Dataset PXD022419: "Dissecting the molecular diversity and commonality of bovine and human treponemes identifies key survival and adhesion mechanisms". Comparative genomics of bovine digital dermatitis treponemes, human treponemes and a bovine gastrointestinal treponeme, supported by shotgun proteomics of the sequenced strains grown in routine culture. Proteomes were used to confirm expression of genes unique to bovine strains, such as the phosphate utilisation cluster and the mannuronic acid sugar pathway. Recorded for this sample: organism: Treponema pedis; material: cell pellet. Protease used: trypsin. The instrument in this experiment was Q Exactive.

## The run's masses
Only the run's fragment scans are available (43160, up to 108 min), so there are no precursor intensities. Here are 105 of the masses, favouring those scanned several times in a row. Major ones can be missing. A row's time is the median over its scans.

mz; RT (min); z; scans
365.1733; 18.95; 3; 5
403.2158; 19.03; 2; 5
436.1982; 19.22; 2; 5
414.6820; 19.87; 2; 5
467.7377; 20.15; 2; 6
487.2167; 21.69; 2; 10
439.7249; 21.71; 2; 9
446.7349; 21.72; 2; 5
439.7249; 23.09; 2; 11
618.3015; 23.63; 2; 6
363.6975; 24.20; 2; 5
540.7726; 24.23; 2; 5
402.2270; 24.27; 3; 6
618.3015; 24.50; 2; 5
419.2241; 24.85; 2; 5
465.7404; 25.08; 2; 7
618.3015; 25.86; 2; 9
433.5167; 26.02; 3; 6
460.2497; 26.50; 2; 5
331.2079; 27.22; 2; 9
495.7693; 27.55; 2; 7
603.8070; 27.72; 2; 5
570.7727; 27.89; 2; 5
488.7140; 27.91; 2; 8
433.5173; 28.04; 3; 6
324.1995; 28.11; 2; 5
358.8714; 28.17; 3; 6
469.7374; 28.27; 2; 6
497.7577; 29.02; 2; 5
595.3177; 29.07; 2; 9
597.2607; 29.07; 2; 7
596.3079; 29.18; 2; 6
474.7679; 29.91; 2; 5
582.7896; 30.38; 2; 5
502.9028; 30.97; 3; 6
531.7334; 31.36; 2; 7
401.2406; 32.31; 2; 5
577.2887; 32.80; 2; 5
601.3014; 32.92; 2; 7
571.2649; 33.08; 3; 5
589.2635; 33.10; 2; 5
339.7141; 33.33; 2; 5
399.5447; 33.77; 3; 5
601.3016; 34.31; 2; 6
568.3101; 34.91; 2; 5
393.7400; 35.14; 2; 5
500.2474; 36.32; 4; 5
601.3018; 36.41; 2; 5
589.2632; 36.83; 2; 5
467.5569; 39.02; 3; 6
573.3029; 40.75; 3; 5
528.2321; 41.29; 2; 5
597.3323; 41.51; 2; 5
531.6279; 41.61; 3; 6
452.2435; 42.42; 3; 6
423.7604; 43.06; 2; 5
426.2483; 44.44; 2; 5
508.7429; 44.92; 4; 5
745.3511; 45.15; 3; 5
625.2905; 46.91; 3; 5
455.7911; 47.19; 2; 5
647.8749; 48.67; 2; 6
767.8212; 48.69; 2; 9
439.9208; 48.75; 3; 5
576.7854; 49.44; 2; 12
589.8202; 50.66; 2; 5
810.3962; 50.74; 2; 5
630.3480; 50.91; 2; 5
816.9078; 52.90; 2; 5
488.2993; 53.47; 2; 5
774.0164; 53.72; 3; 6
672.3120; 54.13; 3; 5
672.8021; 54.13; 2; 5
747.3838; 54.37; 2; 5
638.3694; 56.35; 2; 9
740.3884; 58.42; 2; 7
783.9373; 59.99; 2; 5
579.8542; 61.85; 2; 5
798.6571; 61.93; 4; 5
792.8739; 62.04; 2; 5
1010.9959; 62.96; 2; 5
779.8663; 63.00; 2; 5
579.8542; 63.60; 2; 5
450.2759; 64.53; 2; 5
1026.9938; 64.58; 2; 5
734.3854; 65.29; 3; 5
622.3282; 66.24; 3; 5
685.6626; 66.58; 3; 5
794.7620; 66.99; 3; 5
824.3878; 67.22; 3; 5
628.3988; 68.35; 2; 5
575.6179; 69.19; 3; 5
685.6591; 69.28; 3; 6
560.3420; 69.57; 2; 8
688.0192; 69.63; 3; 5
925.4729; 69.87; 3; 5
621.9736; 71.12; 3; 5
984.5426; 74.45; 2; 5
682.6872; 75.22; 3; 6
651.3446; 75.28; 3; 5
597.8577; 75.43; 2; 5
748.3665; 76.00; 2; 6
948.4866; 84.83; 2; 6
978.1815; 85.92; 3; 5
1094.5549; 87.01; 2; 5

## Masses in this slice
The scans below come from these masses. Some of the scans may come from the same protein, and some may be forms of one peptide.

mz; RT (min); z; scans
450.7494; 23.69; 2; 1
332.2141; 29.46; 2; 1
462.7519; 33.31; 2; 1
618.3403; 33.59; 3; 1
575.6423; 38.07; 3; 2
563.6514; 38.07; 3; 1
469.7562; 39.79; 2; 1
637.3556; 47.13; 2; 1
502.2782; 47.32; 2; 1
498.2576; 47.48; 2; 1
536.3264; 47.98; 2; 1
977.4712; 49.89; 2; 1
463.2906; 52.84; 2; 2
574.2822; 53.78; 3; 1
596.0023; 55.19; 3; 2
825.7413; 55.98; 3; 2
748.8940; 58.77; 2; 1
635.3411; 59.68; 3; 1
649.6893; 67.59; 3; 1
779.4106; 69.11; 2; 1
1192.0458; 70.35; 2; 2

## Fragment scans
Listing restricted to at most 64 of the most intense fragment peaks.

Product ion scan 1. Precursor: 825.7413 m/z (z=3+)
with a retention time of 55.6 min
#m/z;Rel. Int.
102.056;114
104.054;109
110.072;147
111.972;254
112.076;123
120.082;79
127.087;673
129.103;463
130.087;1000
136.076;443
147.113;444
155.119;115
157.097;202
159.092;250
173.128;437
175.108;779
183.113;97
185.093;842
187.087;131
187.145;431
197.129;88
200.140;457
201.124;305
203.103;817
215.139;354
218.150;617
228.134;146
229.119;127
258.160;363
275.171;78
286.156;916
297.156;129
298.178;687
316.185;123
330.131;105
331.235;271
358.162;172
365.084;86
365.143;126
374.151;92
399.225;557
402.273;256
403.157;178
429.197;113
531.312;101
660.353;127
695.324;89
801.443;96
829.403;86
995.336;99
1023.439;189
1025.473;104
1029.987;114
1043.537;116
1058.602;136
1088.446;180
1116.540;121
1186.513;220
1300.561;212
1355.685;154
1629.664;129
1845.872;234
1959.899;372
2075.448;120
Putative IDs:
  TTLTVNGMAC[Carbamidomethyl]AHC[Carbamidomethyl]VSIVEEALAK | 0.99
Source protein: P-type Cu(2+) transporter (TPE_0417, S5ZY36, Treponema pedis)
Explained peaks: 102.056 [Imm-E]; 104.054 [Imm-M]; 110.072 [Imm-H]; 129.103 [y1-18]; 130.087 [y1-17]; 147.113 [y1]; 175.108 [a2]; 185.093 [b2-18]; 187.145 [internal-TL-28]; 197.129 [internal-TL-18]; 200.140 [y2-18]; 201.124 [y2-17]; 203.103 [b2]; 215.139 [internal-TL]; 218.150 [y2]; 229.119 [internal-VE]; 298.178 [b3-18]; 316.185 [b3]; 330.131 [internal-EEA]; 331.235 [y3]; 358.162 [internal-VEE]; 399.225 [b4-18]; 402.273 [y4]; 429.197 [internal-VEEA]; 531.312 [y5]; 660.353 [y6]; 829.403 [y15^2+]; 1029.987 [y19^2+]; 1058.602 [y10]; 1355.685 [y12]; 1845.872 [y17]; 1959.899 [y18]

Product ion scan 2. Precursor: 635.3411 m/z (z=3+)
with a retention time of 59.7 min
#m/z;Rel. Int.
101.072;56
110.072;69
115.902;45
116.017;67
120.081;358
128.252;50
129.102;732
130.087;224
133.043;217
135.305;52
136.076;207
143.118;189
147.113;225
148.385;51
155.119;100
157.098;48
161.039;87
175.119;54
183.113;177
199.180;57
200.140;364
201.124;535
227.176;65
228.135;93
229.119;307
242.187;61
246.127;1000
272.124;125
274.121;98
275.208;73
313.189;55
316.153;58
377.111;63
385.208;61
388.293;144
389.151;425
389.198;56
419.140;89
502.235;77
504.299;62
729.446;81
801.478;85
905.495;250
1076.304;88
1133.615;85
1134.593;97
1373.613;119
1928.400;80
Putative IDs:
  C[Carbamidomethyl]IDLLGVDISDDTVLKK | 0.99
Source protein: C_GCAxxG_C_C family protein (TPE_1756, S5ZVC5, Treponema pedis)
Explained peaks: 129.102 [y1-18]; 130.087 [y1-17]; 133.043 [a1]; 147.113 [y1]; 246.127 [a2]; 272.124 [internal-GVD]; 274.121 [b2]; 275.208 [y2]; 316.153 [internal-DIS]; 385.208 [internal-LGVD]; 388.293 [y3]; 389.151 [b3]; 419.140 [internal-SDDT]; 502.235 [b4]; 905.495 [y8]; 1133.615 [y10]

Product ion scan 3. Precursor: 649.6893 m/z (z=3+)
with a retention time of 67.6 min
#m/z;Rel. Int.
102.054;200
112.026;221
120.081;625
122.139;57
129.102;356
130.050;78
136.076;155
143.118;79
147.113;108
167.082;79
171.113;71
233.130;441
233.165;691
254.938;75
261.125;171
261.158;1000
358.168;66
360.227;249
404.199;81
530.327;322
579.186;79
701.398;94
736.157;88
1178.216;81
Putative IDs:
  LFVPYPSLEEEIGIVNK | 0.90
Source protein: ATPase (TPE_2647, S6A982, Treponema pedis)
Explained peaks: 102.054 [Imm-E]; 120.081 [Imm-F]; 129.102 [y1-18]; 136.076 [Imm-Y]; 143.118 [internal-IG-28]; 147.113 [y1]; 171.113 [internal-IG]; 233.130 [internal-PY-28]; 233.165 [a2]; 261.125 [internal-PY]; 261.158 [b2]; 360.227 [b3]; 530.327 [y5]

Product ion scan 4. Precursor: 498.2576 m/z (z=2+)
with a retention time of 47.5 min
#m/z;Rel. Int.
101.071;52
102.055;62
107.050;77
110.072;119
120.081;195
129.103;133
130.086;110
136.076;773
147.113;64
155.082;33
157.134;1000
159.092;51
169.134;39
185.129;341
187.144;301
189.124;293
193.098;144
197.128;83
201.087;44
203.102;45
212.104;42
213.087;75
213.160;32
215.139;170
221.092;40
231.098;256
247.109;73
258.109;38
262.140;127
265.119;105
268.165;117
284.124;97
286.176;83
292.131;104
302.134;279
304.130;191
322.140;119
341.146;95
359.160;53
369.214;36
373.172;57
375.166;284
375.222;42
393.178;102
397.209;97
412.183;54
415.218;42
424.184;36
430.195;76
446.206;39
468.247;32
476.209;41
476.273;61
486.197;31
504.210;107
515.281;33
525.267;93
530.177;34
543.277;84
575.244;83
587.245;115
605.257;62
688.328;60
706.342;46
Putative IDs:
  AITEAGYTIG | 0.99
Source protein: P-type Cu(2+) transporter (TPE_0417, S5ZY36, Treponema pedis)
Explained peaks: 102.055 [Imm-E]; 136.076 [Imm-Y]; 157.134 [a2]; 185.129 [b2]; 189.124 [y2]; 258.109 [internal-EAG]; 268.165 [b3-18]; 284.124 [internal-TEA-18]; 286.176 [b3]; 292.131 [internal-AGY]; 302.134 [internal-TEA]; 304.130 [internal-GYT-18]; 322.140 [internal-GYT]; 393.178 [internal-AGYT]; 397.209 [b4-18]; 415.218 [b4]; 468.247 [b5-18]; 515.281 [a6]; 525.267 [b6-18]; 543.277 [b6]; 688.328 [b7-18]; 706.342 [b7]

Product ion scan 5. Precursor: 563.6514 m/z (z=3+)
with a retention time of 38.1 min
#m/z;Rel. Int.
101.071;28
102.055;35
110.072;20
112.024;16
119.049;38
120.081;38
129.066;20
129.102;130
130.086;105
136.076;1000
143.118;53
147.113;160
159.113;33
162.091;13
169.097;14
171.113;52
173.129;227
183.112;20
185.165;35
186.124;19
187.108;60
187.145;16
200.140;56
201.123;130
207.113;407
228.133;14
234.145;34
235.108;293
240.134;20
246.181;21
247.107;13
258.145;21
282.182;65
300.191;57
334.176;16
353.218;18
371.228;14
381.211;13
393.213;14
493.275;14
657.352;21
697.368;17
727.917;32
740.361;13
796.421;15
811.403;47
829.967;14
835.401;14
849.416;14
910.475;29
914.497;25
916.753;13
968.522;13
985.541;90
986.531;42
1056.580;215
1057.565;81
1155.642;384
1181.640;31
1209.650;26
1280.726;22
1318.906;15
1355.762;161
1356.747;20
Putative IDs:
  YAVSIVAATRPAENVK | 0.99
Source protein: ATPase (TPE_2647, S6A982, Treponema pedis)
Explained peaks: 102.055 [Imm-E]; 129.102 [y1-18]; 130.086 [y1-17]; 136.076 [Imm-Y]; 143.118 [internal-AV-28]; 147.113 [y1]; 159.113 [internal-VS-28]; 169.097 [internal-PA]; 171.113 [internal-AV]; 173.129 [internal-SI-28]; 183.112 [internal-SI-18]; 187.108 [internal-VS]; 201.123 [internal-SI]; 207.113 [a2]; 235.108 [b2]; 240.134 [internal-AVS-18]; 246.181 [y2]; 258.145 [internal-AVS]; 282.182 [internal-VSI-18]; 300.191 [internal-VSI]; 334.176 [b3]; 371.228 [internal-AVSI]; 493.275 [y9^2+]; 657.352 [y6]; 727.917 [y14^2+]; 796.421 [y7-17]; 914.497 [y8]; 968.522 [y9-17]; 985.541 [y9]; 1056.580 [y10]; 1155.642 [y11]; 1355.762 [y13]

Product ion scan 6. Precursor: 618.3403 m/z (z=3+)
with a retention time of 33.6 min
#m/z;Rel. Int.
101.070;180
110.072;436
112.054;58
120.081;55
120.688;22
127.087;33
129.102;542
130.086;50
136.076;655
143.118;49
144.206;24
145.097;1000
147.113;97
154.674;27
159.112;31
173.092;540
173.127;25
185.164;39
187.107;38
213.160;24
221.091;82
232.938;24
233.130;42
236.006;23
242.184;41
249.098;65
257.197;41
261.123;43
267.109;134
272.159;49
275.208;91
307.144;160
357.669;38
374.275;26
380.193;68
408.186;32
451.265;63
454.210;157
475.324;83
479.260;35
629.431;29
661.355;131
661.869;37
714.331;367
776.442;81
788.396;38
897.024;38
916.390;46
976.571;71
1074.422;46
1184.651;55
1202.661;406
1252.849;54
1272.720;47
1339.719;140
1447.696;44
Putative IDs:
  TAVIEHPETVSVDSLKK | 0.99
Source protein: P-type Cu(2+) transporter (TPE_0417, S5ZY36, Treponema pedis)
Explained peaks: 110.072 [Imm-H]; 129.102 [y1-18]; 130.086 [y1-17]; 145.097 [a2]; 147.113 [y1]; 159.112 [internal-VS-28]; 173.092 [b2]; 185.164 [internal-VI-28]; 187.107 [internal-VS]; 213.160 [internal-VI]; 242.184 [internal-LK]; 249.098 [internal-EH-18]; 257.197 [y2-18]; 267.109 [internal-EH]; 272.159 [b3]; 275.208 [y2]; 380.193 [internal-IEH]; 475.324 [y4]; 479.260 [internal-VIEH]; 661.355 [y12-18^2+]; 776.442 [y7]; 976.571 [y9]; 1184.651 [y11-18]; 1202.661 [y11]; 1339.719 [y12]; 1447.696 [b14-18]

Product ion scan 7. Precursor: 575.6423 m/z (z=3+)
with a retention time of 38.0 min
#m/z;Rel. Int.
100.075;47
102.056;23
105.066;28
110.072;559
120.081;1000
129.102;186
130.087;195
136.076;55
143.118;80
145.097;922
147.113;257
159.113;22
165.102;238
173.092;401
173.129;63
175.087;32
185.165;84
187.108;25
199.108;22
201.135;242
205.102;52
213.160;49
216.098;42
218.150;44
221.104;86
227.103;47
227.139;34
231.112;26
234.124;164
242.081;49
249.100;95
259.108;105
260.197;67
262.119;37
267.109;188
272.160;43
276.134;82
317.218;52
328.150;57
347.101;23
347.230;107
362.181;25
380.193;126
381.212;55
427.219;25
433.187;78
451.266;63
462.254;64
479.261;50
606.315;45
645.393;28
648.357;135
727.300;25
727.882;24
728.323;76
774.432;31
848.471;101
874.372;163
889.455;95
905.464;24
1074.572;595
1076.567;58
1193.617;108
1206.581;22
Compared with scan 6, the neutral mass is about 128.09 Da lighter. Shared peaks include scan 6's b2, b3 and y1. Shifted by that mass: scan 6's y4 to 347.230 (y3 here), y7 to 648.357 (y6 here), y9 to 848.471 (y8 here), y11 to 1074.572 (y10 here).
Putative IDs:
  TAVIEHPETVSVDSLK | 0.99
Source protein: P-type Cu(2+) transporter (TPE_0417, S5ZY36, Treponema pedis)
Explained peaks: 102.056 [Imm-E]; 110.072 [Imm-H]; 129.102 [y1-18]; 130.087 [y1-17]; 145.097 [a2]; 147.113 [y1]; 159.113 [internal-VS-28]; 173.092 [b2]; 185.165 [internal-VI-28]; 187.108 [internal-VS]; 199.108 [internal-PE-28]; 213.160 [internal-VI]; 227.103 [internal-PE]; 249.100 [internal-EH-18]; 260.197 [y2]; 267.109 [internal-EH]; 272.160 [b3]; 328.150 [internal-PET]; 347.230 [y3]; 362.181 [internal-IEH-18]; 380.193 [internal-IEH]; 427.219 [internal-PETV]; 462.254 [y4]; 479.261 [internal-VIEH]; 606.315 [y11^2+]; 648.357 [y6]; 848.471 [y8]; 1074.572 [y10]; 1193.617 [y11-18]

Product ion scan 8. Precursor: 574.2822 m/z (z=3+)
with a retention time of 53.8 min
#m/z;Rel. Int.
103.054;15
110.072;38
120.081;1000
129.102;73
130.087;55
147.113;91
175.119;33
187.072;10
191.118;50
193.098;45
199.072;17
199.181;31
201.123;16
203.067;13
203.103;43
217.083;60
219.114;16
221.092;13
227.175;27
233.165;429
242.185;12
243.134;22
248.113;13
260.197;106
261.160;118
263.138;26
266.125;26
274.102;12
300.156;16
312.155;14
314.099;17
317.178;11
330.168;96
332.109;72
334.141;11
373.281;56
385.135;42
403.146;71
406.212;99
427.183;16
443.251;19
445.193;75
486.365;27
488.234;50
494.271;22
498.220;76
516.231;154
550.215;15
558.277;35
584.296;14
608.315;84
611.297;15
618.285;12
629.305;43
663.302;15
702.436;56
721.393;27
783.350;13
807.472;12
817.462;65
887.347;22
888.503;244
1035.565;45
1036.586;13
Putative IDs:
  DASEVDLTEAGFPEIK | 0.90
Source protein: Uncharacterized protein (FUT82_16415, A0A0B7GZK3, Treponema phagedenis)
Explained peaks: 120.081 [Imm-F]; 129.102 [y1-18]; 130.087 [y1-17]; 147.113 [y1]; 187.072 [b2]; 242.185 [y2-18]; 260.197 [y2]; 274.102 [b3]; 312.155 [internal-DLT-18]; 330.168 [internal-DLT]; 385.135 [b4-18]; 403.146 [b4]
Likely co-fragmented peptide: LFADSELILK (2+), giving 261.160 [b2]; 373.281 [y3]; 486.365 [y4]; 663.302 [b6]; 702.436 [y6]; 817.462 [y7]; 888.503 [y8]; 1035.565 [y9]

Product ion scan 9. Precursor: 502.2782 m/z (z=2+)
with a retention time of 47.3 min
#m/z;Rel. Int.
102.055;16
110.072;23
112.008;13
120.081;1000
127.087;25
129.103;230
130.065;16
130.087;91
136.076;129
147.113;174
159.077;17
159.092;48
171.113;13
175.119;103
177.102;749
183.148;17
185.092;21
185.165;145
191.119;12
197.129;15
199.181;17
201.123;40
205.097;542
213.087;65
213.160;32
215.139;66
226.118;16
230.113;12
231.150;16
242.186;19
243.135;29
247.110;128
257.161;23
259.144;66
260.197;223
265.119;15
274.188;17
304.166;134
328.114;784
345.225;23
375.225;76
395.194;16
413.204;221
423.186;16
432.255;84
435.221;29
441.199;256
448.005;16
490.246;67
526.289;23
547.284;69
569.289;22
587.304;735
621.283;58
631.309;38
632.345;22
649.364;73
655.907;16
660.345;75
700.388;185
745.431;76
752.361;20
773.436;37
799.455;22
Putative IDs:
  GFVIPDDIK | 0.99
Source protein: ATPase (TPE_2647, S6A982, Treponema pedis)
Explained peaks: 120.081 [Imm-F]; 129.103 [y1-18]; 130.087 [y1-17]; 147.113 [y1]; 177.102 [a2]; 185.092 [internal-PD-28]; 185.165 [internal-VI-28]; 205.097 [b2]; 213.087 [internal-PD]; 213.160 [internal-VI]; 242.186 [y2-18]; 260.197 [y2]; 304.166 [b3]; 328.114 [internal-PDD]; 375.225 [y3]; 441.199 [internal-IPDD]; 490.246 [y4]; 569.289 [y5-18]; 587.304 [y5]; 700.388 [y6]; 799.455 [y7]
Likely co-fragmented peptide: RGEIFGLIGESGSGK (3+), giving 435.221 [y5]; 621.283 [y7]; 660.345 [b6]; 773.436 [b7]

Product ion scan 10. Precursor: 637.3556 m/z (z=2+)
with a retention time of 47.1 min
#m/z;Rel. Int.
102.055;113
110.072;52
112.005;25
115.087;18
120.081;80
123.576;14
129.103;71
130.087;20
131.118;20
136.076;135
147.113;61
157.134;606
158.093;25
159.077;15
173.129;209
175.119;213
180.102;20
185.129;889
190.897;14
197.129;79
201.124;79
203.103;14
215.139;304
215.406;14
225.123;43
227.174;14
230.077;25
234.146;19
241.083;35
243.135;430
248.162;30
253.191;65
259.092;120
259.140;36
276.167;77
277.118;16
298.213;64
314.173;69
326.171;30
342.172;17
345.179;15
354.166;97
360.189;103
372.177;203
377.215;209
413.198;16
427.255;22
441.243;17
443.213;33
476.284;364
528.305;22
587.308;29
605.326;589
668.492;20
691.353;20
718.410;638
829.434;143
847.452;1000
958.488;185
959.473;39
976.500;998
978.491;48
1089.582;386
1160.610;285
Putative IDs:
  LALEELEVTTR | 0.50
  LALEEIEVTTR | 0.50
Source protein: Probable ATP-binding protein YbiT (HMPREF9195_00952, A0AA87NUV7, Treponema medium)
Explained peaks for the first candidate: 102.055 [Imm-E]; 157.134 [a2]; 158.093 [y1-17]; 173.129 [internal-VT-28]; 175.119 [y1]; 185.129 [b2]; 201.124 [internal-VT]; 203.103 [internal-TT]; 215.139 [internal-LE-28]; 225.123 [internal-LE-18]; 241.083 [internal-EE-18]; 243.135 [internal-LE]; 259.092 [internal-EE]; 259.140 [y2-17]; 276.167 [y2]; 298.213 [b3]; 314.173 [internal-ALE]; 354.166 [internal-LEE-18]; 360.189 [y3-17]; 372.177 [internal-LEE]; 377.215 [y3]; 427.255 [b4]; 443.213 [internal-ALEE]; 476.284 [y4]; 605.326 [y5]; 718.410 [y6]; 847.452 [y7]; 958.488 [y8-18]; 959.473 [y8-17]; 976.500 [y8]; 1089.582 [y9]; 1160.610 [y10]

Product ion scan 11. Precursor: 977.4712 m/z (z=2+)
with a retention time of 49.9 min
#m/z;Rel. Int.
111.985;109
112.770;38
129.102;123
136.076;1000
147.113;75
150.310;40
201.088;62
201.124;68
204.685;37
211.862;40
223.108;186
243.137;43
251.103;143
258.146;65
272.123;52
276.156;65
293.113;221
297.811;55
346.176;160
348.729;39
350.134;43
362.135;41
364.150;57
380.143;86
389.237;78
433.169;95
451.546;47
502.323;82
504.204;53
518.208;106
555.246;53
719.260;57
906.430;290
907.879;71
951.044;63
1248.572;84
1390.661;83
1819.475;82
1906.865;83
Putative IDs:
  LSYEAAADNLSSDDIIEK | 0.90
Source protein: ATPase (TPE_2647, S6A982, Treponema pedis)
Explained peaks: 129.102 [y1-18]; 136.076 [Imm-Y]; 147.113 [y1]; 201.088 [internal-EA]; 201.124 [b2]; 223.108 [internal-SY-28]; 251.103 [internal-SY]; 258.146 [y2-18]; 272.123 [internal-EAA]; 276.156 [y2]; 293.113 [internal-YE]; 346.176 [b3-18]; 362.135 [internal-SYE-18]; 364.150 [internal-YEA]; 380.143 [internal-SYE]; 389.237 [y3]; 502.323 [y4]; 906.430 [y8]; 1248.572 [y11]; 1390.661 [y13]

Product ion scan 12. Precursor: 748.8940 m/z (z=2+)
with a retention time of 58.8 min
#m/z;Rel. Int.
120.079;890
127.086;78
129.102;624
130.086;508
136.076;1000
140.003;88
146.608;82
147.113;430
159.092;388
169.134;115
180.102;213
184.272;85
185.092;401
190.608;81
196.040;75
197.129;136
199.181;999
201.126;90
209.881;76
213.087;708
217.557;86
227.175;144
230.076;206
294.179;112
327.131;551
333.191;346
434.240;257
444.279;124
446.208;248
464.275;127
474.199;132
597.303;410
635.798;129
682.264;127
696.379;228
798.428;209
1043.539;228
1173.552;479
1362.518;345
Putative IDs:
  ILPDNFTVYTWK | 0.99
Source protein: Lipoprotein releasing system, permease (TPE_1968, S5ZP96, Treponema pedis)
Explained peaks: 120.079 [Imm-F]; 129.102 [y1-18]; 130.086 [y1-17]; 136.076 [Imm-Y]; 147.113 [y1]; 159.092 [Imm-W]; 185.092 [internal-PD-28]; 199.181 [a2]; 213.087 [internal-PD]; 227.175 [b2]; 230.076 [internal-DN]; 327.131 [internal-PDN]; 333.191 [y2]; 434.240 [y3]; 474.199 [internal-PDNF]; 597.303 [y4]; 635.798 [y10^2+]; 696.379 [y5]; 1173.552 [y9]

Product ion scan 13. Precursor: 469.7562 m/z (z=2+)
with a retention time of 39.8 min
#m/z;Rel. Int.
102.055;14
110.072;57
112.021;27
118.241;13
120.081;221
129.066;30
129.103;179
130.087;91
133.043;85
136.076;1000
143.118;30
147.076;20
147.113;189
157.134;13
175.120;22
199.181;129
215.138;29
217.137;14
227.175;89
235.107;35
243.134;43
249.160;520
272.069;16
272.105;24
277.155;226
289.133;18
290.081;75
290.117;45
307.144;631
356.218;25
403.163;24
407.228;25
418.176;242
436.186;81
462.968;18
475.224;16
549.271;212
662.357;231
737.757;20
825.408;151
Putative IDs:
  LLEYLC[Carbamidomethyl]K | 0.80
  LIEYLC[Carbamidomethyl]K | 0.10
Source protein: a variant or close relative of LytR family transcriptional regulator (TPHV1_40121, A0A0B7GVU5, Treponema phagedenis)
Explained peaks for the first candidate: 102.055 [Imm-E]; 129.103 [y1-18]; 130.087 [y1-17]; 133.043 [Imm-C(cam)]; 136.076 [Imm-Y]; 147.113 [y1]; 199.181 [a2]; 215.138 [internal-LE-28]; 227.175 [b2]; 243.134 [internal-LE]; 249.160 [internal-YL-28]; 277.155 [internal-YL]; 289.133 [y2-18]; 290.117 [y2-17]; 307.144 [y2]; 356.218 [b3]

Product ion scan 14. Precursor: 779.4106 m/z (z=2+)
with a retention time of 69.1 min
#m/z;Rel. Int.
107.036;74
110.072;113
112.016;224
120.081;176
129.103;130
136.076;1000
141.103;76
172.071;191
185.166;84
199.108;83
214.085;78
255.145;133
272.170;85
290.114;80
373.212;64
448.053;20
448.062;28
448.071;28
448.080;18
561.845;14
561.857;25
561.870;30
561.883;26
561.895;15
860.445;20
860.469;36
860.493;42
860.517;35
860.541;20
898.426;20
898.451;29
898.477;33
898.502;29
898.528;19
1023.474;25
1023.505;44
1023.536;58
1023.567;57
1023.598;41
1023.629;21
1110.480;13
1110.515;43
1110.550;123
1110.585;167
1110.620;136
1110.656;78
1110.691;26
Putative IDs:
  GNYLSYILFGASPR | 0.90
Source protein: ATPase (TPE_2647, S6A982, Treponema pedis)
Explained peaks: 120.081 [Imm-F]; 136.076 [Imm-Y]; 172.071 [b2]; 255.145 [y2-17]; 272.170 [y2]; 860.493 [y8]; 1023.567 [y9]; 1110.550 [b10-18]; 1110.585 [y10]

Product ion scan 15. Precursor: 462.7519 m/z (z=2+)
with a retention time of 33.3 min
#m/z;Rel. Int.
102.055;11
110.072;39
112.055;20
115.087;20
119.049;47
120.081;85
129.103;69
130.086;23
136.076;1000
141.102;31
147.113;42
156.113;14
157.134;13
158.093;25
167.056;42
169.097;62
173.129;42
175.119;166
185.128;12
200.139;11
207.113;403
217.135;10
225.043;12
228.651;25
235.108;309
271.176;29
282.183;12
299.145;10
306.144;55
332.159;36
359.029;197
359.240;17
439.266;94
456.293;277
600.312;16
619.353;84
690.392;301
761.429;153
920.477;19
Putative IDs:
  YAAYPALR | 0.99
Source protein: ATPase (TPE_2647, S6A982, Treponema pedis)
Explained peaks: 136.076 [Imm-Y]; 141.102 [internal-PA-28]; 157.134 [internal-AL-28]; 158.093 [y1-17]; 169.097 [internal-PA]; 175.119 [y1]; 185.128 [internal-AL]; 207.113 [a2]; 228.651 [y4^2+]; 235.108 [b2]; 271.176 [y2-17]; 282.183 [internal-PAL]; 306.144 [b3]; 332.159 [internal-AYP]; 359.240 [y3]; 439.266 [y4-17]; 456.293 [y4]; 619.353 [y5]; 690.392 [y6]; 761.429 [y7]

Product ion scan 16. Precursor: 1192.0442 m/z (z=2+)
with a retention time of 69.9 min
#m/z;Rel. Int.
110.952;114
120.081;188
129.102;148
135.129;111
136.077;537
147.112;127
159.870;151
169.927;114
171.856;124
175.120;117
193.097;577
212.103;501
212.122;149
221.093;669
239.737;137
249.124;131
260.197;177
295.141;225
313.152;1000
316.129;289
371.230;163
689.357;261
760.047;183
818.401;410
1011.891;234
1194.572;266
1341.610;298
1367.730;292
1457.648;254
Putative IDs: no peptide assigned

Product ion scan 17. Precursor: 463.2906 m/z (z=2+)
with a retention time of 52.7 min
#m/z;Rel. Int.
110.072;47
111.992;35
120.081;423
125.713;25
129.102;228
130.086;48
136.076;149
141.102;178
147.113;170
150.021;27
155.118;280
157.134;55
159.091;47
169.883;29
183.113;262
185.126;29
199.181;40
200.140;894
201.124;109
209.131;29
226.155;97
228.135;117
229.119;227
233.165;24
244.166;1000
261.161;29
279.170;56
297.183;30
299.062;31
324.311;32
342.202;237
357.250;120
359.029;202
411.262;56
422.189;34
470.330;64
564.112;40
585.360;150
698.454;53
Putative IDs:
  KPETIPLK | 0.55
Source protein: Spore germination protein GerM (SAMN04487977_102265, A0A1H9CRY6, Treponema bryantii), if the peptide is right
Explained peaks: 129.102 [y1-18]; 130.086 [y1-17]; 147.113 [y1]; 209.131 [b2-17]; 226.155 [b2]; 342.202 [y6-17^2+]; 357.250 [y3]; 470.330 [y4]

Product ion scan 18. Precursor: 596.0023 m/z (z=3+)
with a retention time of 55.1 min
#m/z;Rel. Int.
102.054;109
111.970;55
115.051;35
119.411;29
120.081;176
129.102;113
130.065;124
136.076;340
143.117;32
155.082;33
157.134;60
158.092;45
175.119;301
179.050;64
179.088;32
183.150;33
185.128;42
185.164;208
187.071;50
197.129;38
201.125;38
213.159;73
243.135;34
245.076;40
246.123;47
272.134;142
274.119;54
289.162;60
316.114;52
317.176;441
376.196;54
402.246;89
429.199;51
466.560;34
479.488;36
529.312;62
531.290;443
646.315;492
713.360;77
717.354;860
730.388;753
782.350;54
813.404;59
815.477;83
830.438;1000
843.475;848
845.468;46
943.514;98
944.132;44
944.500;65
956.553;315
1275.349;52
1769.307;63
Putative IDs:
  KGPVFSNIILADEINR | 0.99
Source protein: ATPase (TPE_2647, S6A982, Treponema pedis)
Explained peaks: 102.054 [Imm-E]; 120.081 [Imm-F]; 155.082 [internal-GP]; 157.134 [internal-LA-28]; 158.092 [y1-17]; 175.119 [y1]; 185.128 [internal-LA]; 187.071 [internal-AD]; 197.129 [internal-PV]; 243.135 [internal-EI]; 245.076 [internal-DE]; 272.134 [y2-17]; 289.162 [y2]; 316.114 [internal-ADE]; 402.246 [y3]; 429.199 [internal-LADE]; 529.312 [b5]; 531.290 [y4]; 646.315 [y5]; 713.360 [b7-17]; 717.354 [y6]; 730.388 [b7]; 813.404 [y7-17]; 815.477 [a8]; 830.438 [y7]; 843.475 [b8]; 943.514 [y8]; 956.553 [b9]

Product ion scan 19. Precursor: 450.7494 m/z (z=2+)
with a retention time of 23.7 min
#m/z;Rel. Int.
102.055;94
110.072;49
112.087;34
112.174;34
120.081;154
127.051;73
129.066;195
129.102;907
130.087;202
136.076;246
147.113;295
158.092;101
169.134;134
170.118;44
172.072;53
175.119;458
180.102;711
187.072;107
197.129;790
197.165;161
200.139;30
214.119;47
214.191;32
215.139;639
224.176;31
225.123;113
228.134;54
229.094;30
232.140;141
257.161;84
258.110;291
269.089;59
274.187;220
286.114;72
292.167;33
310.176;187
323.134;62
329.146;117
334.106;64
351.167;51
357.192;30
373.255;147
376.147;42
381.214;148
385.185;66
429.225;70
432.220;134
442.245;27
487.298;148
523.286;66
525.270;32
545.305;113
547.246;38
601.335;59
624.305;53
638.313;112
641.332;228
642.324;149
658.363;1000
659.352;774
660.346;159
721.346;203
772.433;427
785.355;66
Putative IDs:
  EIGNNVVR | 0.99
Source protein: Probable ATP-binding protein YbiT (HMPREF9195_00952, A0AA87NUV7, Treponema medium)
Explained peaks: 102.055 [a1]; 112.087 [Imm-R-17]; 158.092 [y1-17]; 175.119 [y1]; 215.139 [a2]; 225.123 [b2-18]; 257.161 [y2-17]; 274.187 [y2]; 286.114 [internal-GNN]; 373.255 [y3]; 385.185 [internal-GNNV]; 487.298 [y4]; 601.335 [y5]; 641.332 [y6-17]; 658.363 [y6]

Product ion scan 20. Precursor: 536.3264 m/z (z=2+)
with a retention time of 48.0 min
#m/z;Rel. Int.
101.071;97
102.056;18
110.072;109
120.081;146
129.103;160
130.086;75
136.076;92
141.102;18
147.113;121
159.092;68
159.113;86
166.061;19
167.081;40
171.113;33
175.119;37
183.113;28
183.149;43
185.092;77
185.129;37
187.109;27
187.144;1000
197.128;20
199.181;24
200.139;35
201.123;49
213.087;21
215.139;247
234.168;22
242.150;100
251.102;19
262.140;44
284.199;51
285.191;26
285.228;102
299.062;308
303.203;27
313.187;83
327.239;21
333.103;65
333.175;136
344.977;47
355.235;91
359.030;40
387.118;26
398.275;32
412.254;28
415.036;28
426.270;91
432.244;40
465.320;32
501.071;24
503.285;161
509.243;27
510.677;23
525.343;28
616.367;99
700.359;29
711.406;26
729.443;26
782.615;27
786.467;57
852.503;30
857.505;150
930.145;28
Putative IDs:
  TLAGIIAVADK | 0.99
Source protein: P-type Cu(2+) transporter (TPE_0417, S5ZY36, Treponema pedis)
Explained peaks: 129.103 [y1-18]; 130.086 [y1-17]; 147.113 [y1]; 171.113 [internal-GI]; 185.129 [internal-LA]; 187.144 [a2]; 197.128 [b2-18]; 215.139 [b2]; 242.150 [internal-LAG]; 262.140 [y2]; 284.199 [internal-GII]; 333.175 [y3]; 355.235 [internal-LAGI]; 432.244 [y4]; 503.285 [y5]; 616.367 [y6]; 729.443 [y7]; 786.467 [y8]; 857.505 [y9]

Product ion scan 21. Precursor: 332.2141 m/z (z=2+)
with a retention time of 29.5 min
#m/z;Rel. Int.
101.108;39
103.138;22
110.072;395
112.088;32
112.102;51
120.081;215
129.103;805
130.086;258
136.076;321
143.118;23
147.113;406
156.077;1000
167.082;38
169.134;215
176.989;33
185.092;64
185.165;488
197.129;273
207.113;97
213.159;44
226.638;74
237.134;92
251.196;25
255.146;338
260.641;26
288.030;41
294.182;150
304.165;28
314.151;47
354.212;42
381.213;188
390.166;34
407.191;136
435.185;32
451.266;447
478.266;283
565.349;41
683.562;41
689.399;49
Putative IDs: unknown

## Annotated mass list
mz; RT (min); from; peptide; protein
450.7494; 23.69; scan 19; EIGNNVVR; Probable ATP-binding protein YbiT (A0AA87NUV7)
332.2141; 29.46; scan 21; unknown; -
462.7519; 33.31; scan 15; YAAYPALR; ATPase (S6A982)
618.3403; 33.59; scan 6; TAVIEHPETVSVDSLKK; P-type Cu(2+) transporter (S5ZY36)
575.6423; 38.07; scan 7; TAVIEHPETVSVDSLK; P-type Cu(2+) transporter (S5ZY36)
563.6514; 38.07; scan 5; YAVSIVAATRPAENVK; ATPase (S6A982)
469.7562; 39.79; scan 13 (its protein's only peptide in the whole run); LLEYLC[Carbamidomethyl]K (I or L uncertain); a variant or close relative of LytR family transcriptional regulator (A0A0B7GVU5) (rests on one peptide)
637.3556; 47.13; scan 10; LALEELEVTTR (I or L uncertain); Probable ATP-binding protein YbiT (A0AA87NUV7)
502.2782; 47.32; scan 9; GFVIPDDIK; ATPase (S6A982)
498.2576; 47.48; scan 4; AITEAGYTIG; P-type Cu(2+) transporter (S5ZY36)
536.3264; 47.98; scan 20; TLAGIIAVADK; P-type Cu(2+) transporter (S5ZY36)
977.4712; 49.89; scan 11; LSYEAAADNLSSDDIIEK; ATPase (S6A982)
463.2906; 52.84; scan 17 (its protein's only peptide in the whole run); KPETIPLK (uncertain); Spore germination protein GerM (A0A1H9CRY6), if the peptide is right (rests on one peptide)
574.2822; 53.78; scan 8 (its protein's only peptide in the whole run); DASEVDLTEAGFPEIK; Uncharacterized protein (A0A0B7GZK3) (rests on one peptide)
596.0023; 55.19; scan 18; KGPVFSNIILADEINR; ATPase (S6A982)
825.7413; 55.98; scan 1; TTLTVNGMAC[Carbamidomethyl]AHC[Carbamidomethyl]VSIVEEALAK; P-type Cu(2+) transporter (S5ZY36)
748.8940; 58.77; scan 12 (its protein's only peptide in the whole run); ILPDNFTVYTWK; Lipoprotein releasing system, permease (S5ZP96) (rests on one peptide)
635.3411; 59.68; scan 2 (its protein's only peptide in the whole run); C[Carbamidomethyl]IDLLGVDISDDTVLKK; C_GCAxxG_C_C family protein (S5ZVC5) (rests on one peptide)
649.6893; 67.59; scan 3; LFVPYPSLEEEIGIVNK; ATPase (S6A982)
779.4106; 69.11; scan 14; GNYLSYILFGASPR; ATPase (S6A982)
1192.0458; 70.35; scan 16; unknown; -

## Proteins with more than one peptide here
- Scans 1, 4, 6, 7 and 20: 5 peptides of P-type Cu(2+) transporter (TPE_0417, S5ZY36, Treponema pedis). These scans cover residues 576-586, 789-811 and 825-851 of its 851 residues.
- Scans 3, 5, 9, 11, 14, 15 and 18: 7 peptides of ATPase (TPE_2647, S6A982, Treponema pedis). These scans cover residues 97-112, 172-188, 231-246, 253-266, 285-301 and 306-323 of its 331 residues.
- Scans 10 and 19: 2 peptides of Probable ATP-binding protein YbiT (HMPREF9195_00952, A0AA87NUV7, Treponema medium). These scans cover residues 292-302 and 314-321 of its 551 residues.